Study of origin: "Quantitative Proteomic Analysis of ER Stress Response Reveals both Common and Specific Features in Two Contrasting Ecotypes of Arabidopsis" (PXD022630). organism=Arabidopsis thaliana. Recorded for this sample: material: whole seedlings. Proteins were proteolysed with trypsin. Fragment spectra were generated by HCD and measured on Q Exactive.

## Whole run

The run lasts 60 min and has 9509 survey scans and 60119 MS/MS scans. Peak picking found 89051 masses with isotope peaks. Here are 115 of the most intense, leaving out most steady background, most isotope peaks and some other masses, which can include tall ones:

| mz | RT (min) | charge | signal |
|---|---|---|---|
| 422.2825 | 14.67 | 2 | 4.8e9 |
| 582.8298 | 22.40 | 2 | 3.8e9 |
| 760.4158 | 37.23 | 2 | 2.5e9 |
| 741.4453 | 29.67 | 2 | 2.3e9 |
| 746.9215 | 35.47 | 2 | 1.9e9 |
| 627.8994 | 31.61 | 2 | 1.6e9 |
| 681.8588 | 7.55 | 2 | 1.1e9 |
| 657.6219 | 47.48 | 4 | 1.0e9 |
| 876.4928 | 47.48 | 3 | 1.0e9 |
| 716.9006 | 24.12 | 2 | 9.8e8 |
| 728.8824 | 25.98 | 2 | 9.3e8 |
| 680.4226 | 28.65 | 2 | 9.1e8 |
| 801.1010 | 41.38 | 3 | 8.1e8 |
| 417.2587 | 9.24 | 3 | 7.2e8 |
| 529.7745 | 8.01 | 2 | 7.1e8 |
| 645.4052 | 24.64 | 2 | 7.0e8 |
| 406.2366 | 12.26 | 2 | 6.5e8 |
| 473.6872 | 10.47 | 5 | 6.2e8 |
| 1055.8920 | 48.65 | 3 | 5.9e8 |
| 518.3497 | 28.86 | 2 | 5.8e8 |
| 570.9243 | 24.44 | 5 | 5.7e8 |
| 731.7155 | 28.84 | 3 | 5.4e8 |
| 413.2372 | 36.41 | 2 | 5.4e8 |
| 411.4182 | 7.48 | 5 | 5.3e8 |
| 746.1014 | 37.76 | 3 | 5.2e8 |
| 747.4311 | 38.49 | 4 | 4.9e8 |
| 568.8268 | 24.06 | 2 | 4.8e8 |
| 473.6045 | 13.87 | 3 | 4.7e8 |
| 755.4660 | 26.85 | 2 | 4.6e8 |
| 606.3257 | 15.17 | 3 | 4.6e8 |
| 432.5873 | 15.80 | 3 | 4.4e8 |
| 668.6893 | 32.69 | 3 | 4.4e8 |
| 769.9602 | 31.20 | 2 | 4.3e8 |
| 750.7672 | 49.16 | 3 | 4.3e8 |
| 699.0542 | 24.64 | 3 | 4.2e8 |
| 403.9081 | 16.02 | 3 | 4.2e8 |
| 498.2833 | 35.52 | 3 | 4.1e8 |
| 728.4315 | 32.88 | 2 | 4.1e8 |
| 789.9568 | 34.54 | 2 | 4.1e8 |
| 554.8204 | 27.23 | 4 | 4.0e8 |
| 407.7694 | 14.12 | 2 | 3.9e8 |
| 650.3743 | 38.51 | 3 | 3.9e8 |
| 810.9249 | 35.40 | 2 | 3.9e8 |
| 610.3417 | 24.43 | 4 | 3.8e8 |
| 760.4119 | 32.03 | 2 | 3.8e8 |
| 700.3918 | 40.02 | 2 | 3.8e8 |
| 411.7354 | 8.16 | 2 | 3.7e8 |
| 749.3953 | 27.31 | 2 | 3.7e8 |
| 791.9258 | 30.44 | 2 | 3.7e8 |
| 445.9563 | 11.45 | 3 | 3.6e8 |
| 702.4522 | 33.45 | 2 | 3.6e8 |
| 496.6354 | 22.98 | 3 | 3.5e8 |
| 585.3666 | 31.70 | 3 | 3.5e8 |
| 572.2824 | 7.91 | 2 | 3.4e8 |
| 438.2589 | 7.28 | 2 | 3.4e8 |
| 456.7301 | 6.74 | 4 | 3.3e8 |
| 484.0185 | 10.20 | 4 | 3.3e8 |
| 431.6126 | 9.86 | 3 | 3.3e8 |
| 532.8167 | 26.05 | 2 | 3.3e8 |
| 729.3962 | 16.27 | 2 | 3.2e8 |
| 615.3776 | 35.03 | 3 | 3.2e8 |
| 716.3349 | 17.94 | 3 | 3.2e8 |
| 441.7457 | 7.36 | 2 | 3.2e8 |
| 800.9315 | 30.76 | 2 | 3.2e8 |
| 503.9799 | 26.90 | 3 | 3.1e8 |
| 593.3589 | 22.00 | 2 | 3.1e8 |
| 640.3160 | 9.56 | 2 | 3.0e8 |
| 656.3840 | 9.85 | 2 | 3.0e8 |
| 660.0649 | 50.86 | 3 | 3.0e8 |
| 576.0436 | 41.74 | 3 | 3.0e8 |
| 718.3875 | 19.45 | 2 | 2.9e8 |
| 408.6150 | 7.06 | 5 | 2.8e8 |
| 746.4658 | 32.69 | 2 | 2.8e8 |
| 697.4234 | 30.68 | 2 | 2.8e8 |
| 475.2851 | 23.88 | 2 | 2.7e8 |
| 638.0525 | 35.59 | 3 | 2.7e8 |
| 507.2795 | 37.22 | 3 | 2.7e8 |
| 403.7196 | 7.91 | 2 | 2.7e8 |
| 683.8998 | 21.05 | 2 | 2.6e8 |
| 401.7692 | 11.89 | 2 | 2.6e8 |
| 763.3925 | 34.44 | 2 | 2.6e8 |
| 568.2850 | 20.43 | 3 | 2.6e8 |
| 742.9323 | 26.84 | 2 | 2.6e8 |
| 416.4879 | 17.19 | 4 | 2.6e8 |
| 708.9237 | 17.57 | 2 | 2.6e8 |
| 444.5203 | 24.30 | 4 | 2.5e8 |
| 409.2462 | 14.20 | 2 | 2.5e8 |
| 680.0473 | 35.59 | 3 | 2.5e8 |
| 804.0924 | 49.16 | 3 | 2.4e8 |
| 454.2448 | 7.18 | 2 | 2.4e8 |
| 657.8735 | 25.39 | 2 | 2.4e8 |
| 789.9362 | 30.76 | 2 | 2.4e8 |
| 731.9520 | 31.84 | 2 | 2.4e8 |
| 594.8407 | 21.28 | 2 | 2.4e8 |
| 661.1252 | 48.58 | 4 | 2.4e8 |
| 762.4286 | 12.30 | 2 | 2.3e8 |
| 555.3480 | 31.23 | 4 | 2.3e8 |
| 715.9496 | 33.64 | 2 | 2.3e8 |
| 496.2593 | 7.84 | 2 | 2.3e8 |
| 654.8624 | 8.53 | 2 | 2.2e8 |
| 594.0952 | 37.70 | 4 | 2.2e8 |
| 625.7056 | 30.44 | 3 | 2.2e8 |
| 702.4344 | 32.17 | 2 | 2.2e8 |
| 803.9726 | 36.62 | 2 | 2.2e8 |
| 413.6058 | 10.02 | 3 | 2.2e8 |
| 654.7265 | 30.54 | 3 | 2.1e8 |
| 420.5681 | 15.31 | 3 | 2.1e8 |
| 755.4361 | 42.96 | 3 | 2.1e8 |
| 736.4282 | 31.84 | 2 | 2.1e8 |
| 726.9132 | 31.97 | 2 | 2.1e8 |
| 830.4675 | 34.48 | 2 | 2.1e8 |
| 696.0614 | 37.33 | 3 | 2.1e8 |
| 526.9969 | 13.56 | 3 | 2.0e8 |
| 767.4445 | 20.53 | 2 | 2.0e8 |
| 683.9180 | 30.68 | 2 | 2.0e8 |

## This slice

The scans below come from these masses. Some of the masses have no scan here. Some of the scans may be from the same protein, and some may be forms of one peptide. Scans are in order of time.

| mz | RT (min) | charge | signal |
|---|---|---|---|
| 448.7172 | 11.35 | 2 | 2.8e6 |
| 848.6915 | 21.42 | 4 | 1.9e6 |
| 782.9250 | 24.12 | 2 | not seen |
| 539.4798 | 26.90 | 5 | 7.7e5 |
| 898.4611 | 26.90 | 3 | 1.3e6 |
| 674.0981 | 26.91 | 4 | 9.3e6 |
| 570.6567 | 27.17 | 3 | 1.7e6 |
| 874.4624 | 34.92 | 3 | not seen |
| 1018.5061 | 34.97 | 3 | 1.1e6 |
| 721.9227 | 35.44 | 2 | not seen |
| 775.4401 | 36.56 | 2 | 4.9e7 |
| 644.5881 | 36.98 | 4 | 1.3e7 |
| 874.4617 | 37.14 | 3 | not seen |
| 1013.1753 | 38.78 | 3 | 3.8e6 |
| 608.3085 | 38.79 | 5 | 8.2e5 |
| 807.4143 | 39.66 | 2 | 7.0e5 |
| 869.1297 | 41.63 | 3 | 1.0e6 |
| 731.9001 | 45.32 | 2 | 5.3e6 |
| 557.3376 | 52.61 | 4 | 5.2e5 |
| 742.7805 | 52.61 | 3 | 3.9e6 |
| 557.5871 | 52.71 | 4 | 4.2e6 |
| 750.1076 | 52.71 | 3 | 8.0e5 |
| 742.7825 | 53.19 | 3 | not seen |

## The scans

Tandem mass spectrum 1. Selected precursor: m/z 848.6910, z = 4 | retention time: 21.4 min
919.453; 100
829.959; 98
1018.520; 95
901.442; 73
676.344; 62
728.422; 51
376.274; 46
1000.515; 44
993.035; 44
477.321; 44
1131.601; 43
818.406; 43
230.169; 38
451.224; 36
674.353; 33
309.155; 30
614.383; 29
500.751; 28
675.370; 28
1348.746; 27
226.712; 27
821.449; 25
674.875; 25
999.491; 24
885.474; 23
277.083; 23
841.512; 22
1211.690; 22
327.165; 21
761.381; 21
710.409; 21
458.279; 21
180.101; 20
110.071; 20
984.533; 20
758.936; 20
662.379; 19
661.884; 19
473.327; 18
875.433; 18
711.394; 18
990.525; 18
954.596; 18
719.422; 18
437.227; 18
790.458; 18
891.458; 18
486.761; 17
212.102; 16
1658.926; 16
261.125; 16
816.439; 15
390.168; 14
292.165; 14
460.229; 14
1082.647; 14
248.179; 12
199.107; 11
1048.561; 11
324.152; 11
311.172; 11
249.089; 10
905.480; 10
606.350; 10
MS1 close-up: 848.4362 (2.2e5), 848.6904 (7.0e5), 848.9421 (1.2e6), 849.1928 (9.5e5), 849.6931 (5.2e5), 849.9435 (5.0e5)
Fragment ions: 376.274 y1 +K(tmt), 477.321 y2 +T, 614.383 y3 +H, 728.422 y4 +N, 841.512 y5 +I, 954.596 y6 +L, 1082.647 y7 +Q, 1211.690 y8 +E, 606.350 y8(2+), 1348.746 y9 +H, 674.875 y9(2+), 829.959 y12(2+) +PNV, 993.035 y15(2+) +PTQ, 458.279 b2 +(tmt)-ID, 674.353 b4 +SE, 761.381 b5 +S, 818.406 b6 +G, 919.453 b7 +T, 1018.520 b8 +V, 1131.601 b9 +I, 710.409 y4-H2O, 711.394 y4-NH3, 821.449 y12-NH3(2+), 885.474 y13-NH3(2+), 984.533 y15-NH3(2+), 1048.561 y16-H2O(2+), 901.442 b7-H2O, 1000.515 b8-H2O, 891.458 a7, 990.525 a8, 199.107 PT internal, 212.102 PN internal, 249.089 M(ox)E-CO internal, 261.125 IM(ox) internal, 277.083 M(ox)E internal, 309.155 PTQ-H2O internal, 311.172 PNV internal, 327.165 PTQ internal, 390.168 IM(ox)E internal, 110.071 H immonium, 230.169 intact tag, 675.370 y9(2+) M+1
Putative peptide: (tmt)-IDSESGTVIM(ox)EPTQPNVHEQLINHTK(tmt) 99%
Protein: Eukaryotic translation initiation factor 3 subunit E (TIF3E1, Q9C5Z3)

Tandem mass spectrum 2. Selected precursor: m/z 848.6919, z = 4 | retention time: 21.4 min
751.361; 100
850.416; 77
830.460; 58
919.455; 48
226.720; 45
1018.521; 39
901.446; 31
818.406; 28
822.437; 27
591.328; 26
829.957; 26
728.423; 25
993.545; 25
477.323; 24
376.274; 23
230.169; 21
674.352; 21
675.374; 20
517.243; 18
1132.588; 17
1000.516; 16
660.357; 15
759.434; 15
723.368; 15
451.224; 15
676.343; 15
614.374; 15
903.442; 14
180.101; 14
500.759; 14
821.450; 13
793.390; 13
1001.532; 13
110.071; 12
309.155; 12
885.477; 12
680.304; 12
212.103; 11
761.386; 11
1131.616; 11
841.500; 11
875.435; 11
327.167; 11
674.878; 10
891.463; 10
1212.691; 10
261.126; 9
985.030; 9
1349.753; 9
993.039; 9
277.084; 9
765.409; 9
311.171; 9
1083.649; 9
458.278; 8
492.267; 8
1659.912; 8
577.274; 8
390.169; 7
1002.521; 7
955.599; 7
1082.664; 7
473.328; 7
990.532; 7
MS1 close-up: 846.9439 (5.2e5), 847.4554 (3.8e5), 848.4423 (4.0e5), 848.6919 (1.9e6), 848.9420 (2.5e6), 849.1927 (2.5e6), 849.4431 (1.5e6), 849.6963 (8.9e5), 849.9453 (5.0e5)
Same precursor as scan 1 and at about the same time. Shared peaks include scan 1's y1, y2, y3, y4, y5, y9(2+), y12(2+) and y15(2+).
Fragment ions: 376.274 y1 +K(tmt), 477.323 y2 +T, 614.374 y3 +H, 728.423 y4 +N, 841.500 y5 +I, 674.878 y9(2+), 829.957 y12(2+) +PNV, 993.039 y15(2+) +PTQ, 458.278 b2 +(tmt)-ID, 674.352 b4 +SE, 761.386 b5 +S, 818.406 b6 +G, 919.455 b7 +T, 1018.521 b8 +V, 1131.616 b9 +I, 821.450 y12-NH3(2+), 885.477 y13-NH3(2+), 901.446 b7-H2O, 1000.516 b8-H2O, 891.463 a7, 990.532 a8, 309.155 PTQ-H2O internal, 311.171 PNV internal, 327.167 PTQ internal, 390.169 IM(ox)E internal, 577.274 PNVHE internal, 110.071 H immonium, 230.169 intact tag, 1001.532 b8-H2O M+1, 1002.521 b8-H2O M+2
Putative peptide: (tmt)-IDSESGTVIM(ox)EPTQPNVHEQLINHTK(tmt) 99%
Protein: Eukaryotic translation initiation factor 3 subunit E (TIF3E1, Q9C5Z3)

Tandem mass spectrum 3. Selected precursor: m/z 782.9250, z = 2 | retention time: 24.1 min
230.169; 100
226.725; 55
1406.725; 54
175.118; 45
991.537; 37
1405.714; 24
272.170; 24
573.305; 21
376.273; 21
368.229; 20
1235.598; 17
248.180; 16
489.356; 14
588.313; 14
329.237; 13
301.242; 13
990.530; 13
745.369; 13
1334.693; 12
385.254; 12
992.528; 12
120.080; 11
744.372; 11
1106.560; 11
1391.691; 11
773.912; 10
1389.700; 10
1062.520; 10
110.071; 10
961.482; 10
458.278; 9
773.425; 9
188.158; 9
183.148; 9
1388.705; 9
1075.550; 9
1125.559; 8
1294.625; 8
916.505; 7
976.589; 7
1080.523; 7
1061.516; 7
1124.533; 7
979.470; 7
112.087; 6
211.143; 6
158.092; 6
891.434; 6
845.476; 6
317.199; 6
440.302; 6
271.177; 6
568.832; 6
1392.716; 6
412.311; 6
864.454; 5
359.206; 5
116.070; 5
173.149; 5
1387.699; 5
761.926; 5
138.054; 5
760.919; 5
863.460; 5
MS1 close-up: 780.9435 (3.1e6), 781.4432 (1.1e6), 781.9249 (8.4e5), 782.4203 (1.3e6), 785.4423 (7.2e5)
Fragment ions: 175.118 y1 +R, 385.254 y3 +PL, 990.530 y9, 329.237 b1 +(tmt)-V, 458.278 b2 +E, 573.305 b3 +D, 744.372 b5 +GN, 891.434 b6 +F, 158.092 y1-NH3, 271.177 y2-NH3, 368.229 y3-NH3, 301.242 a1, 112.087 R-NH3 immonium, 120.080 F immonium, 230.169 intact tag, 745.369 b5 M+1, 991.537 y9 M+1, 992.528 y9 M+2
Putative peptide: (tmt)-VEDGNFSTVPLR at M+2 98%
Protein: Eukaryotic translation initiation factor 3 subunit E (TIF3E1, Q9C5Z3)

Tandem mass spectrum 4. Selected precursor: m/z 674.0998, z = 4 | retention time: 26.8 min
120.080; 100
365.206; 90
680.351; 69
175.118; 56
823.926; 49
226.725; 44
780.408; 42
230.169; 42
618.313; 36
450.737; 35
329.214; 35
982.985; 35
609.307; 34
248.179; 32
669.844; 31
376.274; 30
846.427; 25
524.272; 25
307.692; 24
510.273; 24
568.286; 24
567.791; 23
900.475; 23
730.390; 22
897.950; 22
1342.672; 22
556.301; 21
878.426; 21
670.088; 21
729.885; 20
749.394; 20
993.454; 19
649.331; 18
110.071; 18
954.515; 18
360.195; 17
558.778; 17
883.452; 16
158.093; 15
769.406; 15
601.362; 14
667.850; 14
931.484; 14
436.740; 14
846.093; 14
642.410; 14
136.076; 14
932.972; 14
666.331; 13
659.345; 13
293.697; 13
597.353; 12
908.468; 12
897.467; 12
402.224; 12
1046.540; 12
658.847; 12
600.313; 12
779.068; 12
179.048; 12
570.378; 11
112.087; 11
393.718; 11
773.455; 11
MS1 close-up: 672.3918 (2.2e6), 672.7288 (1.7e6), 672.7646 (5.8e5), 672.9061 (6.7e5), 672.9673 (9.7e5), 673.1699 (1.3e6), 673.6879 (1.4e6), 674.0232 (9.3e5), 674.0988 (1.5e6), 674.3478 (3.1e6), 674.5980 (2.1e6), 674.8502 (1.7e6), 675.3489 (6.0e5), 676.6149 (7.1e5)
Fragment ions: 175.118 y1 +R, 360.195 y3 +NA, 749.394 y6 +FLE, 878.426 y7 +E, 993.454 y8 +D, 680.351 y11(2+) +PLR, 729.885 y12(2+) +V, 780.408 y13(2+) +T, 823.926 y14(2+) +S, 897.467 y15(2+) +F, 982.985 y17(2+) +GN, 307.692 b3(2+) +(tmt)-RVE, 365.206 b4(2+) +D, 393.718 b5(2+) +G, 900.475 b6 +N, 450.737 b6(2+), 524.272 b7(2+) +F, 567.791 b8(2+) +S, 618.313 b9(2+) +T, 667.850 b10(2+) +V, 908.468 b14(2+), 1046.540 b16(2+) +EF, 158.093 y1-NH3, 1342.672 y11-NH3, 597.353 b3-NH3, 769.406 b5-NH3, 883.452 b6-NH3, 558.778 b8-H2O(2+), 609.307 b9-H2O(2+), 658.847 b10-H2O(2+), 659.345 b10-NH3(2+), 669.844 parent-NH3(4+), 112.087 R-NH3 immonium, 120.080 F immonium, 230.169 intact tag, 568.286 b8(2+) M+1, 670.088 parent-NH3(4+) M+1, 730.390 y12(2+) M+1
Putative peptide: (tmt)-RVEDGNFSTVPLRDEFLENAR 99%
Protein: Eukaryotic translation initiation factor 3 subunit E (TIF3E1, Q9C5Z3)

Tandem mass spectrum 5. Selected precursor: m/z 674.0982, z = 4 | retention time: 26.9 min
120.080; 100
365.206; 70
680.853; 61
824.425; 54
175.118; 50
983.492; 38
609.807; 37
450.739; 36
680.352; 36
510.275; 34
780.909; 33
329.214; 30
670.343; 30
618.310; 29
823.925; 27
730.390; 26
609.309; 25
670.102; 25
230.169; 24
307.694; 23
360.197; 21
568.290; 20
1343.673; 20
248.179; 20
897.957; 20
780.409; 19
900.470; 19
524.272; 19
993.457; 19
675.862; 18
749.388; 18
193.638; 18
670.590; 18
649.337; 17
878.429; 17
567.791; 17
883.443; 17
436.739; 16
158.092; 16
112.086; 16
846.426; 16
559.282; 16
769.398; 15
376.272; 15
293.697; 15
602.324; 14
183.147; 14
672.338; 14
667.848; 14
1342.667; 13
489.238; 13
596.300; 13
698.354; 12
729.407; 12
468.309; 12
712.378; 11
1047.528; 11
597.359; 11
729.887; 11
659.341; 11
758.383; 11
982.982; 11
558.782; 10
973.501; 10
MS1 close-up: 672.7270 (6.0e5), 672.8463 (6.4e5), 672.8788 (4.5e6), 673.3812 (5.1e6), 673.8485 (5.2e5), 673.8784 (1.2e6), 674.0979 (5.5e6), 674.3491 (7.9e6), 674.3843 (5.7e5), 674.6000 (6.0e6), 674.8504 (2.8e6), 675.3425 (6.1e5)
The same precursor as scan 4 and at about the same time. Recurring here: scan 4's y6, y7, y8, y11(2+), y12(2+), y13(2+), y14(2+) and y17(2+).
Fragment ions: 175.118 y1 +R, 360.197 y3 +NA, 489.238 y4 +E, 602.324 y5 +L, 749.388 y6 +F, 878.429 y7 +E, 993.457 y8 +D, 680.352 y11(2+) +PLR, 729.887 y12(2+) +V, 780.409 y13(2+) +T, 823.925 y14(2+) +S, 982.982 y17(2+) +GNF, 193.638 b1(2+) +(tmt)-R, 307.694 b3(2+) +VE, 729.407 b4 +D, 365.206 b4(2+), 900.470 b6 +GN, 450.739 b6(2+), 1047.528 b7 +F, 524.272 b7(2+), 567.791 b8(2+) +S, 618.310 b9(2+) +T, 667.848 b10(2+) +V, 158.092 y1-NH3, 1342.667 y11-NH3, 468.309 b2-NH3, 597.359 b3-NH3, 712.378 b4-NH3, 769.398 b5-NH3, 883.443 b6-NH3, 558.782 b8-H2O(2+), 609.309 b9-H2O(2+), 758.383 PLRDEF internal, 112.086 R-NH3 immonium, 120.080 F immonium, 230.169 intact tag, 568.290 b8(2+) M+1, 780.909 y13(2+) M+1, 1343.673 y11-NH3 M+1
Putative peptide: (tmt)-RVEDGNFSTVPLRDEFLENAR 99%
Protein: Eukaryotic translation initiation factor 3 subunit E (TIF3E1, Q9C5Z3)

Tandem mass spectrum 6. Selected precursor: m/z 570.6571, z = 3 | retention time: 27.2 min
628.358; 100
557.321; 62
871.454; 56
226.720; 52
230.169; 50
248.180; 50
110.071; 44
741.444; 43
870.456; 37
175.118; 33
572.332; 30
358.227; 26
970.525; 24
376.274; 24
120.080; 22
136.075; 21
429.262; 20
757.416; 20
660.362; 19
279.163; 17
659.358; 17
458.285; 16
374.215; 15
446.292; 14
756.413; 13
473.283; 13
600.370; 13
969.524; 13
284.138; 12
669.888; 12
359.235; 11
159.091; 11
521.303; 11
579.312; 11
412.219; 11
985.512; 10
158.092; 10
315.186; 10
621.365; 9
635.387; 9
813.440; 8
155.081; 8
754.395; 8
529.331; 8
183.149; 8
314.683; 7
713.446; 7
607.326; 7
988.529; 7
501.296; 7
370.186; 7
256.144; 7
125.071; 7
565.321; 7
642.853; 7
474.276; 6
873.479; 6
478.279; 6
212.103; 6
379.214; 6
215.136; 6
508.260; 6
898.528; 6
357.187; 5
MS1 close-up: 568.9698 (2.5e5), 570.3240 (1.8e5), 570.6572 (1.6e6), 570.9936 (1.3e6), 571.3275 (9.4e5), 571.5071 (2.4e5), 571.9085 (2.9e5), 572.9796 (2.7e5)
Fragment ions: 175.118 y1 +R, 374.215 y3 +QA, 473.283 y4 +V, 659.358 y5 +W, 756.413 y6 +P, 813.440 y7 +G, 870.456 y8 +G, 969.524 y9 +V, 358.227 b1 +(tmt)-Q, 429.262 b2 +A, 557.321 b3 +Q, 628.358 b4 +A, 741.444 b5 +L, 158.092 y1-NH3, 357.187 y3-NH3, 529.331 a3, 600.370 a4, 713.446 a5, 212.103 GGP internal, 159.091 W immonium, 230.169 intact tag, 359.235 b1 M+1
Putative peptide: (tmt)-QAQALVGGPWVQAR 99%
Protein: Chloroplastic import inner membrane translocase subunit HP30-1 (HP30-1, Q9SCK3)

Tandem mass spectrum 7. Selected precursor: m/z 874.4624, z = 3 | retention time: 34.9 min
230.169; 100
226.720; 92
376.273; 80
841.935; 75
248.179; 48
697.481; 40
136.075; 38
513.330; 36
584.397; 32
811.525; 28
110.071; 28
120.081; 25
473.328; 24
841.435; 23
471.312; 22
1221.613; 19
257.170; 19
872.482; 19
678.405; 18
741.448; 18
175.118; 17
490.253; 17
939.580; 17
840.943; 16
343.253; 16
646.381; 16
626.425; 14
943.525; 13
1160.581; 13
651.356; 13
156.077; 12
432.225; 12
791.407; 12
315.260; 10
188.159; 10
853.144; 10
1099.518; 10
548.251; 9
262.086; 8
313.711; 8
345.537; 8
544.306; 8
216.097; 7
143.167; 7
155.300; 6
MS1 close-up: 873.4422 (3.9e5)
Fragment ions: 376.273 y1 +K(tmt), 513.330 y2 +H, 257.170 y2(2+), 626.425 y3 +I, 313.711 y3(2+), 741.448 y4 +D, 872.482 y5 +M, 943.525 y6 +A, 1221.613 y8 +DY, 343.253 b1 +(tmt)-I, 471.312 b2 +Q, 584.397 b3 +L, 697.481 b4 +L, 811.525 b5 +N, 939.580 b6 +Q, 315.260 a1, 853.144 parent-CH4SO(3+), 216.097 TN internal, 262.086 NM(ox) internal, 110.071 H immonium, 136.075 Y immonium, 230.169 intact tag
Putative peptide: (tmt)-IQLLNQTNM(ox)VDYAMDIHK(tmt) 99%
Protein: Eukaryotic translation initiation factor 3 subunit E (TIF3E1, Q9C5Z3)

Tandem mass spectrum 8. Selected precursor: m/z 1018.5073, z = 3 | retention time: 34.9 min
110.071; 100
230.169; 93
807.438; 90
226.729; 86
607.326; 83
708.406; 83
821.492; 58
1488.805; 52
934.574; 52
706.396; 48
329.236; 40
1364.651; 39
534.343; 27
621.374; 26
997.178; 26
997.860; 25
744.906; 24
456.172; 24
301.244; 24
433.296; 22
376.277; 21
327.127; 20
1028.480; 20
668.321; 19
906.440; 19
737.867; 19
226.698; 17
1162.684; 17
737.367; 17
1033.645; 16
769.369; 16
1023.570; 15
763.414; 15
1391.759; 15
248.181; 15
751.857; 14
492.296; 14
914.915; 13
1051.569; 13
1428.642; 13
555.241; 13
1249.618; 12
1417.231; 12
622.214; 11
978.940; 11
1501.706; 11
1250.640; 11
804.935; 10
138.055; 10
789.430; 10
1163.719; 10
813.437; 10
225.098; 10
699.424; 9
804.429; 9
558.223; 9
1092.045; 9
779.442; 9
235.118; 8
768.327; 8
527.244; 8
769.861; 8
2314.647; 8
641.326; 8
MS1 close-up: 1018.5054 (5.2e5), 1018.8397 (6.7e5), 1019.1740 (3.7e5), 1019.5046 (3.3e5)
Fragment ions: 376.277 y1 +K(tmt), 433.296 y2 +G, 534.343 y3 +T, 621.374 y4 +S, 708.406 y5 +S, 821.492 y6 +L, 934.574 y7 +L, 1033.645 y8 +V, 1162.684 y9 +E, 1391.759 y12 +GGD, 1488.805 y13 +P, 744.906 y13(2+), 813.437 y14(2+) +H, 329.236 b1 +(tmt)-V, 492.296 b2 +Y, 607.326 b3 +D, 706.396 b4 +V, 807.438 b5 +T, 1051.569 b7 +PF, 1428.642 b10 +M(ox)DD, 804.429 y14-H2O(2+), 789.430 b5-H2O, 1249.618 b9-CH4SO, 1364.651 b10-CH4SO, 1501.706 b11-CH4SO, 301.244 a1, 779.442 a5, 1023.570 a7, 997.178 parent-CH4SO(3+), 235.118 HP internal, 327.127 PGGD internal, 456.172 PGGDE internal, 555.241 PGGDEV internal, 622.214 PFM(ox)DD internal, 110.071 H immonium, 230.169 intact tag, 804.935 y14-H2O(2+) M+1, 1250.640 b9-CH4SO M+1
Putative peptide: (tmt)-VYDVTPFM(ox)DDHPGGDEVLLSSTGK(tmt) 99%
Protein: Cytochrome b5 isoform E (CYTB5-E, Q42342)

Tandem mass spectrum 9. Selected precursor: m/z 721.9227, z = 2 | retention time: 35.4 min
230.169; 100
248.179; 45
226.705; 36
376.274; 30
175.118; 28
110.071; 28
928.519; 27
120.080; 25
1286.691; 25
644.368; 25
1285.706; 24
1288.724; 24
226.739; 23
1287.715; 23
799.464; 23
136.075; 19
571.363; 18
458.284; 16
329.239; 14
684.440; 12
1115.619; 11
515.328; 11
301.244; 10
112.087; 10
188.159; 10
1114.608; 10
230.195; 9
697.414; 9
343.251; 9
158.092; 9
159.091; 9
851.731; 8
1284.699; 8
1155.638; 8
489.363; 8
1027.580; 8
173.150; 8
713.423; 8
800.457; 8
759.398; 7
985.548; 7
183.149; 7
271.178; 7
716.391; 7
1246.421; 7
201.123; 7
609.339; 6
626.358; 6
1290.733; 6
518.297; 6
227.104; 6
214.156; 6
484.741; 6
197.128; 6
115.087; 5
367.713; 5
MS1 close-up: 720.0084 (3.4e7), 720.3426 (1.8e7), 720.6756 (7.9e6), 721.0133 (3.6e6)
Fragment ions: 175.118 y1 +R, 515.328 y4 +VQI, 644.368 y5 +E, 759.398 y6 +D, 985.548 y8 +LL, 1114.608 y9 +E, 329.239 b1 +(tmt)-V, 458.284 b2 +E, 571.363 b3 +L, 684.440 b4 +L, 799.464 b5 +D, 928.519 b6 +E, 1027.580 b7 +V, 1155.638 b8 +Q, 158.092 y1-NH3, 271.178 y2-NH3, 626.358 y5-H2O, 301.244 a1, 713.423 parent-NH3(2+), 112.087 R-NH3 immonium, 230.169 intact tag, 800.457 b5 M+1, 1115.619 y9 M+1
Putative peptide: (tmt)-VELLDEVQIR 99%
Protein: D-lactate dehydrogenase [cytochrome], mitochondrial (DLD, Q94AX4)

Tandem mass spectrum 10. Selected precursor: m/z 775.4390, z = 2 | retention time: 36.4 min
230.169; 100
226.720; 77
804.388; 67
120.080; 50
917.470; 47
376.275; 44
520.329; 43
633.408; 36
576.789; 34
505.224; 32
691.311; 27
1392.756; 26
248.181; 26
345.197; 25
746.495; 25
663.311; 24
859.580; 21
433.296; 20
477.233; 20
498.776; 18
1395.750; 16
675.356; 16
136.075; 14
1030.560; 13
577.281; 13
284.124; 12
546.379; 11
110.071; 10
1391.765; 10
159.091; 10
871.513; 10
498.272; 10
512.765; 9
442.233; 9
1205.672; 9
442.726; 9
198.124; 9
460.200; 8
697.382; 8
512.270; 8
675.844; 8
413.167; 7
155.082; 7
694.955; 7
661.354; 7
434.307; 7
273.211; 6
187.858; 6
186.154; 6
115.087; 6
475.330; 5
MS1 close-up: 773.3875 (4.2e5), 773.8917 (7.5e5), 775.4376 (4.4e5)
Fragment ions: 376.275 y1 +K(tmt), 433.296 y2 +G, 520.329 y3 +S, 633.408 y4 +I, 746.495 y5 +I, 859.580 y6 +L, 345.197 b1 +(tmt)-D, 505.224 b2 +C(cam), 691.311 b3 +W, 804.388 b4 +L, 917.470 b5 +I, 1030.560 b6 +I, 477.233 a2, 663.311 a3, 460.200 C(cam)WL internal, 159.091 W immonium, 230.169 intact tag, 434.307 y2 M+1
Putative peptide: (tmt)-DC(cam)WLIISGK(tmt) 99%
Protein: Cytochrome b5 isoform E (CYTB5-E, Q42342)

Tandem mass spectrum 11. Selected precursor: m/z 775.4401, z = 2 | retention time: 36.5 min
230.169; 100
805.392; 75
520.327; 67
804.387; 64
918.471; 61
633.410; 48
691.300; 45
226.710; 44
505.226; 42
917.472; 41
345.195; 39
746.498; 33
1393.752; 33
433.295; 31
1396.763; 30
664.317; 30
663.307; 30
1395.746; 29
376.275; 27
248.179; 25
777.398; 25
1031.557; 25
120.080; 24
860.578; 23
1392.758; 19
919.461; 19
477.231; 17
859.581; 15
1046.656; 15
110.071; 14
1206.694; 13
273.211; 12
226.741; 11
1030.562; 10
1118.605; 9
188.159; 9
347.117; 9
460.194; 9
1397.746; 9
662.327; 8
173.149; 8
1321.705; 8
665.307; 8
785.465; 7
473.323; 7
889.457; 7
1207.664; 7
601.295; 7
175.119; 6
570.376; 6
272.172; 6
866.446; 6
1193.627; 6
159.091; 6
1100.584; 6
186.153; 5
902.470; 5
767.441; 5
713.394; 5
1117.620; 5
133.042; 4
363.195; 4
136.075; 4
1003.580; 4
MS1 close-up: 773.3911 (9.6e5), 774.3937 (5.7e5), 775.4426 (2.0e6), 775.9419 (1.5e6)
Same precursor as scan 10 and at about the same time. The peaks in common include that scan's b5, b6, y1, y2, y3, y4, y5 and y6.
Fragment ions: 376.275 y1 +K(tmt), 433.295 y2 +G, 520.327 y3 +S, 633.410 y4 +I, 746.498 y5 +I, 859.581 y6 +L, 345.195 b1 +(tmt)-D, 505.226 b2 +C(cam), 691.300 b3 +W, 804.387 b4 +L, 917.472 b5 +I, 1030.562 b6 +I, 477.231 a2, 663.307 a3, 460.194 C(cam)WL internal, 133.042 C(cam) immonium, 159.091 W immonium, 230.169 intact tag
Putative peptide: (tmt)-DC(cam)WLIISGK(tmt) 99%
Protein: Cytochrome b5 isoform E (CYTB5-E, Q42342)

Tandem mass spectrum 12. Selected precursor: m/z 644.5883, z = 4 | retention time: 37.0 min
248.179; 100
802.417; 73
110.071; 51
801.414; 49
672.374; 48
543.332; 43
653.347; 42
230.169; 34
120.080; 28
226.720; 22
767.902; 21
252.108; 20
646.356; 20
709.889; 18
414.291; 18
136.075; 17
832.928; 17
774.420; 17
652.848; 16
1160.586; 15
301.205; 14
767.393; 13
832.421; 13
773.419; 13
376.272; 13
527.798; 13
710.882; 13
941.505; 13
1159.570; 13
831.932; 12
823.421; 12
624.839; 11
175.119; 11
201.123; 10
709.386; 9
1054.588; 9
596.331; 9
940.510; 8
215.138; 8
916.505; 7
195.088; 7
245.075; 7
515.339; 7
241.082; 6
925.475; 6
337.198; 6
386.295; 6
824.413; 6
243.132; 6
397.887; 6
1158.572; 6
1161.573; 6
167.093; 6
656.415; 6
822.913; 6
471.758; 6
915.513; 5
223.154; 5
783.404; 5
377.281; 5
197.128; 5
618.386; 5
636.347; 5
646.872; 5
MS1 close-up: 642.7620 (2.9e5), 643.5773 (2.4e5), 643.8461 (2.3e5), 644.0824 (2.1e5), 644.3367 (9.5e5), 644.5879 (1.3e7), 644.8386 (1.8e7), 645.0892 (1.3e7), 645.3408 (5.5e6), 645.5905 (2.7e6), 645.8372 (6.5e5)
Fragment ions: no assignments
Putative peptide: not identified

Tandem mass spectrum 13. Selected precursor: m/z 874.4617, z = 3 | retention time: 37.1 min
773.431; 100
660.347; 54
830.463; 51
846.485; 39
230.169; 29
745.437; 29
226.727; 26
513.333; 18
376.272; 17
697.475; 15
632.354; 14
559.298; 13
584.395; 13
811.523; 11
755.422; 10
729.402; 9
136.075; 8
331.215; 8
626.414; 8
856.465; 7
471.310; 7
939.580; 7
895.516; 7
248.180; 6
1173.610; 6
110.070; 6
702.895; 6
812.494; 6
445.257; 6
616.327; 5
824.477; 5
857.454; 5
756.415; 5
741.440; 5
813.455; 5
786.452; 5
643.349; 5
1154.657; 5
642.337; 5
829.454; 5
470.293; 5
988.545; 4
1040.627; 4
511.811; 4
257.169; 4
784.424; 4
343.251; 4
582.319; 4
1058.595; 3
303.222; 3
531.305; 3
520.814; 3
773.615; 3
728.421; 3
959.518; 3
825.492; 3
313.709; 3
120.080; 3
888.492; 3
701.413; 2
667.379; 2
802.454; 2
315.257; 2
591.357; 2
The same precursor as scan 7, but 2 min later. A modification may sit on another residue here, which would move the fragments between the two sites. The peaks in common include that scan's b5, b6, y1, y2, y2(2+), y3, y3(2+) and y4.
Fragment ions: 376.272 y1 +K(tmt), 513.333 y2 +H, 257.169 y2(2+), 626.414 y3 +I, 313.709 y3(2+), 741.440 y4 +D, 888.492 y5 +M(ox), 959.518 y6 +A, 343.251 b1 +(tmt)-I, 471.310 b2 +Q, 584.395 b3 +L, 697.475 b4 +L, 811.523 b5 +N, 939.580 b6 +Q, 1040.627 b7 +T, 1154.657 b8 +N, 824.477 y5-CH4SO, 895.516 y6-CH4SO, 1173.610 y8-CH4SO, 315.257 a1, 110.070 H immonium, 136.075 Y immonium, 230.169 intact tag, 825.492 y5-CH4SO M+1
Putative peptide: (tmt)-IQLLNQTNMVDYAM(ox)DIHK(tmt) 98%
Protein: Eukaryotic translation initiation factor 3 subunit E (TIF3E1, Q9C5Z3)

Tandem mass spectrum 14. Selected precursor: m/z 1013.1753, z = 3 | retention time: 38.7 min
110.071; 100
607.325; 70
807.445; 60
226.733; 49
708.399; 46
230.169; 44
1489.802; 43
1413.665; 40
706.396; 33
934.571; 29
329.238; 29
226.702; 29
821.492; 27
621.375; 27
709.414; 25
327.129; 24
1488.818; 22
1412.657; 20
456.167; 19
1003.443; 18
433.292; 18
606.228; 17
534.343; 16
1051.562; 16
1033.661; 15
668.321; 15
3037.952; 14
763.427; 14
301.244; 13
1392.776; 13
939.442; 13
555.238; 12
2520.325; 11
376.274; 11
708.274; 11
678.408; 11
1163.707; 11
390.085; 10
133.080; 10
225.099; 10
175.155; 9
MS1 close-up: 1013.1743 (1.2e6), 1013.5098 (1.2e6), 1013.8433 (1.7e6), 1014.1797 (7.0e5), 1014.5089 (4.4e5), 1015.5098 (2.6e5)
Against scan 8, this peptide measures about 16.00 Da lighter. Recurring here: that scan's y1, y2, y3, y4, y5, y6, y7 and y13. Moved by the same mass: scan 8's b10 to 1412.657.
Fragment ions: 376.274 y1 +K(tmt), 433.292 y2 +G, 534.343 y3 +T, 621.375 y4 +S, 708.399 y5 +S, 821.492 y6 +L, 934.571 y7 +L, 1488.818 y13, 329.238 b1 +(tmt)-V, 607.325 b3 +YD, 706.396 b4 +V, 807.445 b5 +T, 1051.562 b7 +PF, 1412.657 b10 +MDD, 301.244 a1, 678.408 a4, 327.129 PGGD internal, 456.167 PGGDE internal, 555.238 PGGDEV internal, 606.228 PFMDD internal, 110.071 H immonium, 230.169 intact tag, 709.414 y5 M+1
Putative peptide: (tmt)-VYDVTPFMDDHPGGDEVLLSSTGK(tmt) 99%
Protein: Cytochrome b5 isoform E (CYTB5-E, Q42342)

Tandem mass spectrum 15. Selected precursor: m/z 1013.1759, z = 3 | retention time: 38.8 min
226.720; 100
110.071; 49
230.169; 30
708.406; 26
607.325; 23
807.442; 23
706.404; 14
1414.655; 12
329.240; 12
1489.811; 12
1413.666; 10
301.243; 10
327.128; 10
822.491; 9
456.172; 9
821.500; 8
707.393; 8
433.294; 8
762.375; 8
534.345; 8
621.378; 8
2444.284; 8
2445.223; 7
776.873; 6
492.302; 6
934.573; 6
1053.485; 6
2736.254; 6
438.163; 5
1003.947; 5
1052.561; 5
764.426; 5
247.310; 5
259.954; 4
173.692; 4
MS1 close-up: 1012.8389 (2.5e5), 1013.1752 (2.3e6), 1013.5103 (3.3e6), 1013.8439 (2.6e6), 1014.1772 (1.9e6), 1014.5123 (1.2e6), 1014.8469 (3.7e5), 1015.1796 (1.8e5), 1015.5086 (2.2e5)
Same precursor as scan 14 and at about the same time. The peaks in common include that scan's b4, b5, y2, y3, y4, y5, y6 and y7.
Fragment ions: 433.294 y2 +GK(tmt), 534.345 y3 +T, 621.378 y4 +S, 708.406 y5 +S, 821.500 y6 +L, 934.573 y7 +L, 329.240 b1 +(tmt)-V, 492.302 b2 +Y, 607.325 b3 +D, 706.404 b4 +V, 807.442 b5 +T, 301.243 a1, 327.128 PGGD internal, 456.172 PGGDE internal, 110.071 H immonium, 230.169 intact tag
Putative peptide: (tmt)-VYDVTPFMDDHPGGDEVLLSSTGK(tmt) 90%
Protein: Cytochrome b5 isoform E (CYTB5-E, Q42342)

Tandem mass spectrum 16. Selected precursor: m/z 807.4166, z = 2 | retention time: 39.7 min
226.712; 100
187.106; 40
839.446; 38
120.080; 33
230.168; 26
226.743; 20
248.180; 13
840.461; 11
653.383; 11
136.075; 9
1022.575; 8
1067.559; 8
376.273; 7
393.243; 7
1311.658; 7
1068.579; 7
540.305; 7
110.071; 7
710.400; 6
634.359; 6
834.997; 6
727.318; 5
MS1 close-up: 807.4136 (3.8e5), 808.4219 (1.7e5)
Fragment ions: 187.106 y2 +PA, 540.305 b2 +(tmt)-YF, 653.383 b3 +I, 710.400 b4 +G, 839.446 b5 +E, 1067.559 b7 +ID, 120.080 F immonium, 136.075 Y immonium, 230.168 intact tag, 840.461 b5 M+1, 1068.579 b7 M+1
Putative peptide: (tmt)-YFIGEIDSSSVPA 99%
Protein: Cytochrome b5 isoform E (CYTB5-E, Q42342)

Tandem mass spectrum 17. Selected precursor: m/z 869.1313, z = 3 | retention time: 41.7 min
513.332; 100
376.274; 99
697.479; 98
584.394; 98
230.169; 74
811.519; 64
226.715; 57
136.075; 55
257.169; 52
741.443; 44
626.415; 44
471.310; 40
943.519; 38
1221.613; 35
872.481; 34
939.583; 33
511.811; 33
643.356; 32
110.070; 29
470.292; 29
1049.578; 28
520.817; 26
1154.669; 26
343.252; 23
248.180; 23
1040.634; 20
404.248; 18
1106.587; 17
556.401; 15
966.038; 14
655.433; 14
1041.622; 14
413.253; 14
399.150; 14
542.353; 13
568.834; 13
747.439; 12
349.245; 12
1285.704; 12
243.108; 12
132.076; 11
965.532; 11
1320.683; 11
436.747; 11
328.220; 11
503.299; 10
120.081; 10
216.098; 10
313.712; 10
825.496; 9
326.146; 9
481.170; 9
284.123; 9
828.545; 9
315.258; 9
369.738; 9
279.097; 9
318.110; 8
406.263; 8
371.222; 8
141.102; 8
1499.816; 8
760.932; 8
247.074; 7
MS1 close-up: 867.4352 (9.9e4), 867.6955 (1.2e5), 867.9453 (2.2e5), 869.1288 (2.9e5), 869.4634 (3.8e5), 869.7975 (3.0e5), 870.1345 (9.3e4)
Compared with scan 13, this peptide measures about 15.99 Da lighter. The peaks in common include scan 13's b7, b8, y1, y2, y2(2+), y3, y3(2+) and y4. Shifted by that mass: scan 13's y5 to 872.481, y6 to 943.519.
Fragment ions: 376.274 y1 +K(tmt), 513.332 y2 +H, 257.169 y2(2+), 626.415 y3 +I, 313.712 y3(2+), 741.443 y4 +D, 371.222 y4(2+), 872.481 y5 +M, 436.747 y5(2+), 943.519 y6 +A, 1106.587 y7 +Y, 1221.613 y8 +D, 1320.683 y9 +V, 343.252 b1 +(tmt)-I, 471.310 b2 +Q, 584.394 b3 +L, 697.479 b4 +L, 811.519 b5 +N, 939.583 b6 +Q, 1040.634 b7 +T, 1154.669 b8 +N, 1285.704 b9 +M, 1499.816 b11 +VD, 315.258 a1, 556.401 a3, 216.098 TN internal, 243.108 NQ internal, 247.074 MD internal, 279.097 DY internal, 318.110 AMD internal, 481.170 DYAM internal, 110.070 H immonium, 136.075 Y immonium, 230.169 intact tag, 1041.622 b7 M+1
Putative peptide: (tmt)-IQLLNQTNMVDYAMDIHK(tmt) 99%
Protein: Eukaryotic translation initiation factor 3 subunit E (TIF3E1, Q9C5Z3)

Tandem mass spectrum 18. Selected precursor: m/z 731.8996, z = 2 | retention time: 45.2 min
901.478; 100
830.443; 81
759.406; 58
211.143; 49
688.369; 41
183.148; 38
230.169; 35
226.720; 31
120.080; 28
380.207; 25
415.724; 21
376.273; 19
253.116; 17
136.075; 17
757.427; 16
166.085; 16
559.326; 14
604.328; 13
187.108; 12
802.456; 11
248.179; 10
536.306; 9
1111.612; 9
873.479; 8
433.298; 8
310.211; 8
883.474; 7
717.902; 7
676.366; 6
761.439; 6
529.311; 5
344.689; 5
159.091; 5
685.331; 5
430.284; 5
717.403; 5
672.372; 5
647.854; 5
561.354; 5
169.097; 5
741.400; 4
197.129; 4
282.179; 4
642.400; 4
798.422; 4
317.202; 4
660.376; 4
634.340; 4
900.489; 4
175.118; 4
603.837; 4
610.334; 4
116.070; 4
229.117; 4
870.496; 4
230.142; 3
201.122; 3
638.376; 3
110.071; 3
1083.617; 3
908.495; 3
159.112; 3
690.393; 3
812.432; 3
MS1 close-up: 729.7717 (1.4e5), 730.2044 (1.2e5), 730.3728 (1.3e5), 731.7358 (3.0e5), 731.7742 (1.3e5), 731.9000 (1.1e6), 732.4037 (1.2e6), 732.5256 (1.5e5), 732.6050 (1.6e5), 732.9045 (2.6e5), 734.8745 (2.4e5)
Fragment ions: 166.085 y1 +F, 253.116 y2 +S, 317.202 b1 +(tmt)-S, 430.284 b2 +L, 559.326 b3 +E, 688.369 b4 +E, 759.406 b5 +A, 830.443 b6 +A, 901.478 b7 +A, 1111.612 b9 +PL, 757.427 y8-H2O, 741.400 b5-H2O, 812.432 b6-H2O, 883.474 b7-H2O, 660.376 a4, 802.456 a6, 873.479 a7, 1083.617 a9, 159.112 VS-CO internal, 169.097 AP internal, 183.148 PL-CO internal, 187.108 VS internal, 211.143 PL internal, 282.179 APL internal, 310.211 PLV internal, 120.080 F immonium, 230.169 intact tag
Putative peptide: (tmt)-SLEEAAAPLVSF 99%
Protein: Eukaryotic translation initiation factor 3 subunit E (TIF3E1, Q9C5Z3)

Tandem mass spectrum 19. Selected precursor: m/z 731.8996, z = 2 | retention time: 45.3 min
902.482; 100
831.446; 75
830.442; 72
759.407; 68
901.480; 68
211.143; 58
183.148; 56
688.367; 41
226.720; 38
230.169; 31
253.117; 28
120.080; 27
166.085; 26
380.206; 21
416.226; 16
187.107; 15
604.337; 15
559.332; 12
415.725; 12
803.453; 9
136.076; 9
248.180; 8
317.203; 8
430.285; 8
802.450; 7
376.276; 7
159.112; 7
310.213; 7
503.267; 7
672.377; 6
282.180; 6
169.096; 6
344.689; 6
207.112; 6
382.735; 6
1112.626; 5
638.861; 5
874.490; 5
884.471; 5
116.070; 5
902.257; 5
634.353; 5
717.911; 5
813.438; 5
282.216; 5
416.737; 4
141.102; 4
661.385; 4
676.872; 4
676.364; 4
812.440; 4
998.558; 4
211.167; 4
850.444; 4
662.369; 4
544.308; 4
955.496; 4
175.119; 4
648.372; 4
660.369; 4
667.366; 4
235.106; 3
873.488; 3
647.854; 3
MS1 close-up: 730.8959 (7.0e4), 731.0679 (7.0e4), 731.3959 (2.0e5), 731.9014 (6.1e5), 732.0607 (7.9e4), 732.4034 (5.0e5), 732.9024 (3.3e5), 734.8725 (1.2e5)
The same precursor as scan 18 and at about the same time. The peaks in common include scan 18's b2, b3, b4, b5, b6, b7, y1 and y2.
Fragment ions: 166.085 y1 +F, 253.117 y2 +S, 317.203 b1 +(tmt)-S, 430.285 b2 +L, 559.332 b3 +E, 688.367 b4 +E, 759.407 b5 +A, 830.442 b6 +A, 901.480 b7 +A, 235.106 y2-H2O, 544.308 y5-H2O, 812.440 b6-H2O, 660.369 a4, 802.450 a6, 873.488 a7, 282.180 APL internal, 310.213 PLV internal, 120.080 F immonium, 230.169 intact tag, 831.446 b6 M+1
Putative peptide: (tmt)-SLEEAAAPLVSF 99%
Protein: Eukaryotic translation initiation factor 3 subunit E (TIF3E1, Q9C5Z3)

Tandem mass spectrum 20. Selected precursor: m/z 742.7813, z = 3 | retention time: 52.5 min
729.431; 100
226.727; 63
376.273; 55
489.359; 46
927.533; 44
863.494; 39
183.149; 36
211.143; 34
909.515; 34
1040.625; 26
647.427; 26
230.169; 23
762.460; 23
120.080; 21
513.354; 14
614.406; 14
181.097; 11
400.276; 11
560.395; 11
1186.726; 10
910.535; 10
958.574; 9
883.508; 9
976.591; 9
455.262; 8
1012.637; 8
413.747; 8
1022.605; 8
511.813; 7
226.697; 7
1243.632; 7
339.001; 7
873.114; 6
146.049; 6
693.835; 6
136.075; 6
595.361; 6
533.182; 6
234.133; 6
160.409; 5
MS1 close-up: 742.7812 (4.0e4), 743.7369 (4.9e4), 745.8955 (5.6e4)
Fragment ions: 376.273 y1 +K(tmt), 489.359 y2 +L, 560.395 y3 +A, 647.427 y4 +S, 762.460 y5 +D, 863.494 y6 +T, 976.591 y7 +L, 1186.726 y9 +PL, 400.276 b2 +(tmt)-GL, 513.354 b3 +L, 614.406 b4 +T, 729.431 b5 +D, 927.533 b7 +PT, 1040.625 b8 +L, 958.574 y7-H2O, 909.515 b7-H2O, 1022.605 b8-H2O, 183.149 LP-CO internal, 211.143 LP internal, 230.169 intact tag
Putative peptide: (tmt)-GLLTDPTLPLLTDSALK(tmt) 99%
Protein: Chloroplastic import inner membrane translocase subunit HP30-1 (HP30-1, Q9SCK3)

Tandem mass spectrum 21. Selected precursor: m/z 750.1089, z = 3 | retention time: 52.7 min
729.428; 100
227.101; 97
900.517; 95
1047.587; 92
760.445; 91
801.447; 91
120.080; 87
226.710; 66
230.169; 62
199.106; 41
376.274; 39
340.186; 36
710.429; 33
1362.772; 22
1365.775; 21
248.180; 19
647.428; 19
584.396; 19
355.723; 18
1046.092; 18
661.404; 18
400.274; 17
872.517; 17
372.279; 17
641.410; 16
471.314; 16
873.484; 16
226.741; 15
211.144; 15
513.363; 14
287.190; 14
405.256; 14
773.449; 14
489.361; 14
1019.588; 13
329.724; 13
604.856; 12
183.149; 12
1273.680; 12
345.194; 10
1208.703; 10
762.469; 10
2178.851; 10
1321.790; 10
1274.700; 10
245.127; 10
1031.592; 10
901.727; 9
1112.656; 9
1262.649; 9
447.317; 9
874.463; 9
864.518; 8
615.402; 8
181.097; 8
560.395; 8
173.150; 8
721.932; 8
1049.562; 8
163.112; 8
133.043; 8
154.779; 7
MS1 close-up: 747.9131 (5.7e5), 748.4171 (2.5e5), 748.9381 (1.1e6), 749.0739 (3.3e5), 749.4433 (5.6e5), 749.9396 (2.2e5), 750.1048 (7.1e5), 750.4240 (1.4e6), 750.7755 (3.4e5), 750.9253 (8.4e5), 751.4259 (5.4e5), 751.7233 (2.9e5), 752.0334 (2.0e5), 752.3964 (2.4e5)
Compared with scan 20, this peptide measures about 21.98 Da heavier. Shared peaks include that scan's b2, b3, b5, y1, y2, y3 and y4. Shifted by that mass: that scan's y9 to 1208.703.
Fragment ions: 376.274 y1 +K(tmt), 489.361 y2 +L, 560.395 y3 +A, 647.428 y4 +S, 1208.703 y9, 604.856 y9(2+), 1321.790 y10 +L, 661.404 y10(2+), 760.445 y12(2+) +PT, 287.190 b1 +(tmt)-G, 400.274 b2 +L, 513.363 b3 +L, 729.428 b5 +TD, 372.279 a2, 230.169 intact tag
Putative peptide: (tmt)-GLLTDPTLPLLTDSALK(tmt) + a sodium ion in place of a proton (+21.982 Da) (site open) 90%
Protein: Chloroplastic import inner membrane translocase subunit HP30-1 (HP30-1, Q9SCK3)

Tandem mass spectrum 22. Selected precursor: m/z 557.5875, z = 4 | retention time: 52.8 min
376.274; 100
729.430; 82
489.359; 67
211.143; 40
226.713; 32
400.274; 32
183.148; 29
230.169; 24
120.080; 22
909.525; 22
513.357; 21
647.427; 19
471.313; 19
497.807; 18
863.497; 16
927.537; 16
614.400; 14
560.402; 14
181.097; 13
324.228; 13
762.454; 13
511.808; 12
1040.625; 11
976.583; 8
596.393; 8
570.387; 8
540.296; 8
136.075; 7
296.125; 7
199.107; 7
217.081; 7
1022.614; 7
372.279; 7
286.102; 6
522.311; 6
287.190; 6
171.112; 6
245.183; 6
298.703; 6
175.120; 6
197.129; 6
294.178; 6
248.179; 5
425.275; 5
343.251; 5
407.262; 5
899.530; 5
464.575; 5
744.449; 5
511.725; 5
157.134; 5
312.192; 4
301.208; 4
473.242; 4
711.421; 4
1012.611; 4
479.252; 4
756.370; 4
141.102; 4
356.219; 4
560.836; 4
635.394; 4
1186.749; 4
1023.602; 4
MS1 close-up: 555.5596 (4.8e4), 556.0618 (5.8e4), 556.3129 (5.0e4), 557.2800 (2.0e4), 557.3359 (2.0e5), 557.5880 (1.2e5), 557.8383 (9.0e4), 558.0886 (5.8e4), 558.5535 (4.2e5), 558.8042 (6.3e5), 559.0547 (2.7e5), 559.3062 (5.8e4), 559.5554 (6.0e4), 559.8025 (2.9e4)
Fragment ions: 376.274 y1 +K(tmt), 489.359 y2 +L, 245.183 y2(2+), 560.402 y3 +A, 647.427 y4 +S, 762.454 y5 +D, 863.497 y6 +T, 976.583 y7 +L, 287.190 b1 +(tmt)-G, 400.274 b2 +L, 513.357 b3 +L, 614.400 b4 +T, 729.430 b5 +D, 927.537 b7 +PT, 1040.625 b8 +L, 744.449 y5-H2O, 596.393 b4-H2O, 711.421 b5-H2O, 909.525 b7-H2O, 1022.614 b8-H2O, 372.279 a2, 899.530 a7, 1012.611 a8, 171.112 PT-CO internal, 181.097 PT-H2O internal, 183.148 LP-CO internal, 199.107 PT internal, 211.143 LP internal, 217.081 TD internal, 294.178 PTL-H2O internal, 312.192 PTL internal, 324.228 LPL internal, 425.275 TLPL internal, 540.296 PLLTD internal, 230.169 intact tag, 1023.602 b8-H2O M+1
Putative peptide: (tmt)-GLLTDPTLPLLTDSALK(tmt) at M+1 99%
Protein: Chloroplastic import inner membrane translocase subunit HP30-1 (HP30-1, Q9SCK3)

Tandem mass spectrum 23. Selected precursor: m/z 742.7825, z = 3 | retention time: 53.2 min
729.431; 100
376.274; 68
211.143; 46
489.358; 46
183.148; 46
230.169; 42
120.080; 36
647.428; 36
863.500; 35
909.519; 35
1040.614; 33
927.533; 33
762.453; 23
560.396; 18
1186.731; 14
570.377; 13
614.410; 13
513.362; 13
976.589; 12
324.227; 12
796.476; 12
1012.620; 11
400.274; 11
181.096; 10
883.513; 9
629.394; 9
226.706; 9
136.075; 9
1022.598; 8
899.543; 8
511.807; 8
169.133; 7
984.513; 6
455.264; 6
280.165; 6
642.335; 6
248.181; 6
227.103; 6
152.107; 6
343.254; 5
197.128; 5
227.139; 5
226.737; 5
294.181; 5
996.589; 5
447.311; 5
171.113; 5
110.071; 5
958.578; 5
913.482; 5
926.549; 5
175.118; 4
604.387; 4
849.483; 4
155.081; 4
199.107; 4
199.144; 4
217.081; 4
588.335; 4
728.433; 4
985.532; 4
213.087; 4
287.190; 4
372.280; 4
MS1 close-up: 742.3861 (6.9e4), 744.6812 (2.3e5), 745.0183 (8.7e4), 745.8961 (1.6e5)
The same precursor as scan 20. Recurring here: that scan's y1, y2, y3, y4, y5, y6, y7 and y9.
Fragment ions: 376.274 y1 +K(tmt), 489.358 y2 +L, 560.396 y3 +A, 647.428 y4 +S, 762.453 y5 +D, 863.500 y6 +T, 976.589 y7 +L, 1186.731 y9 +PL, 287.190 b1 +(tmt)-G, 400.274 b2 +L, 513.362 b3 +L, 614.410 b4 +T, 729.431 b5 +D, 927.533 b7 +PT, 1040.614 b8 +L, 958.578 y7-H2O, 909.519 b7-H2O, 1022.598 b8-H2O, 372.280 a2, 899.543 a7, 1012.620 a8, 171.113 PT-CO internal, 181.096 PT-H2O internal, 183.148 LP-CO internal, 199.107 PT internal, 211.143 LP internal, 213.087 DP internal, 217.081 TD internal, 324.227 LPL internal, 230.169 intact tag
Putative peptide: (tmt)-GLLTDPTLPLLTDSALK(tmt) 99%
Protein: Chloroplastic import inner membrane translocase subunit HP30-1 (HP30-1, Q9SCK3)

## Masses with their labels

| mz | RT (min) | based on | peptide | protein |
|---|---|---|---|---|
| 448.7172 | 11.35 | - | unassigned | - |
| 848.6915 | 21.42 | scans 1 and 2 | (tmt)-IDSESGTVIM(ox)EPTQPNVHEQLINHTK(tmt) | TIF3E1 |
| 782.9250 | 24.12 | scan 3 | (tmt)-VEDGNFSTVPLR at M+2 | TIF3E1 |
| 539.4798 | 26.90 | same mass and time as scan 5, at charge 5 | (tmt)-RVEDGNFSTVPLRDEFLENAR | TIF3E1 |
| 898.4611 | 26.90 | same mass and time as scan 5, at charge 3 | (tmt)-RVEDGNFSTVPLRDEFLENAR | TIF3E1 |
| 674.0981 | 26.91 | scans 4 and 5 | (tmt)-RVEDGNFSTVPLRDEFLENAR | TIF3E1 |
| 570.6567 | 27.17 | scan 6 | (tmt)-QAQALVGGPWVQAR | HP30-1 |
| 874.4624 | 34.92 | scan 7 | (tmt)-IQLLNQTNM(ox)VDYAMDIHK(tmt) | TIF3E1 |
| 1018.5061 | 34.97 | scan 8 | (tmt)-VYDVTPFM(ox)DDHPGGDEVLLSSTGK(tmt) | CYTB5-E |
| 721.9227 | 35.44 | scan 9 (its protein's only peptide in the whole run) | (tmt)-VELLDEVQIR | DLD (rests on one peptide) |
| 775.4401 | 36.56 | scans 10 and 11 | (tmt)-DC(cam)WLIISGK(tmt) | CYTB5-E |
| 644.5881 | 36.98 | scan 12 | unassigned | - |
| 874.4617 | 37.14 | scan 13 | (tmt)-IQLLNQTNMVDYAM(ox)DIHK(tmt) | TIF3E1 |
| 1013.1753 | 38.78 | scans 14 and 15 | (tmt)-VYDVTPFMDDHPGGDEVLLSSTGK(tmt) | CYTB5-E |
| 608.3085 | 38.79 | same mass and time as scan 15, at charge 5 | (tmt)-VYDVTPFMDDHPGGDEVLLSSTGK(tmt) | CYTB5-E |
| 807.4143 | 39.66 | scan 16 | (tmt)-YFIGEIDSSSVPA | CYTB5-E |
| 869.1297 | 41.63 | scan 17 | (tmt)-IQLLNQTNMVDYAMDIHK(tmt) | TIF3E1 |
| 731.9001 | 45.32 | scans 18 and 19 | (tmt)-SLEEAAAPLVSF | TIF3E1 |
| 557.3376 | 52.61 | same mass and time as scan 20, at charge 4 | (tmt)-GLLTDPTLPLLTDSALK(tmt) | HP30-1 |
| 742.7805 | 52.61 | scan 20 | (tmt)-GLLTDPTLPLLTDSALK(tmt) | HP30-1 |
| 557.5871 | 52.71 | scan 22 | (tmt)-GLLTDPTLPLLTDSALK(tmt) at M+1 | HP30-1 |
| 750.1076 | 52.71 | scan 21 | (tmt)-GLLTDPTLPLLTDSALK(tmt) with a sodium ion in place of a proton (+21.982 Da); the site is not settled | HP30-1 |
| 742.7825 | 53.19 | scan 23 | (tmt)-GLLTDPTLPLLTDSALK(tmt) | HP30-1 |

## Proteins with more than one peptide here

- Scans 1, 2, 3, 4, 5, 7, 13, 17, 18 and 19: 5 peptides of Eukaryotic translation initiation factor 3 subunit E (TIF3E1, Q9C5Z3). These scans cover residues 46-63, 88-99, 326-346 and 393-418 of its 441 residues.
- Scans 6, 20, 21, 22 and 23: 2 peptides of Chloroplastic import inner membrane translocase subunit HP30-1 (HP30-1, Q9SCK3). These scans cover residues 99-112 and 218-234 of its 261 residues.
- Scans 8, 10, 11, 14, 15 and 16: 3 peptides of Cytochrome b5 isoform E (CYTB5-E, Q42342). These scans cover residues 21-53 and 75-87 of its 134 residues.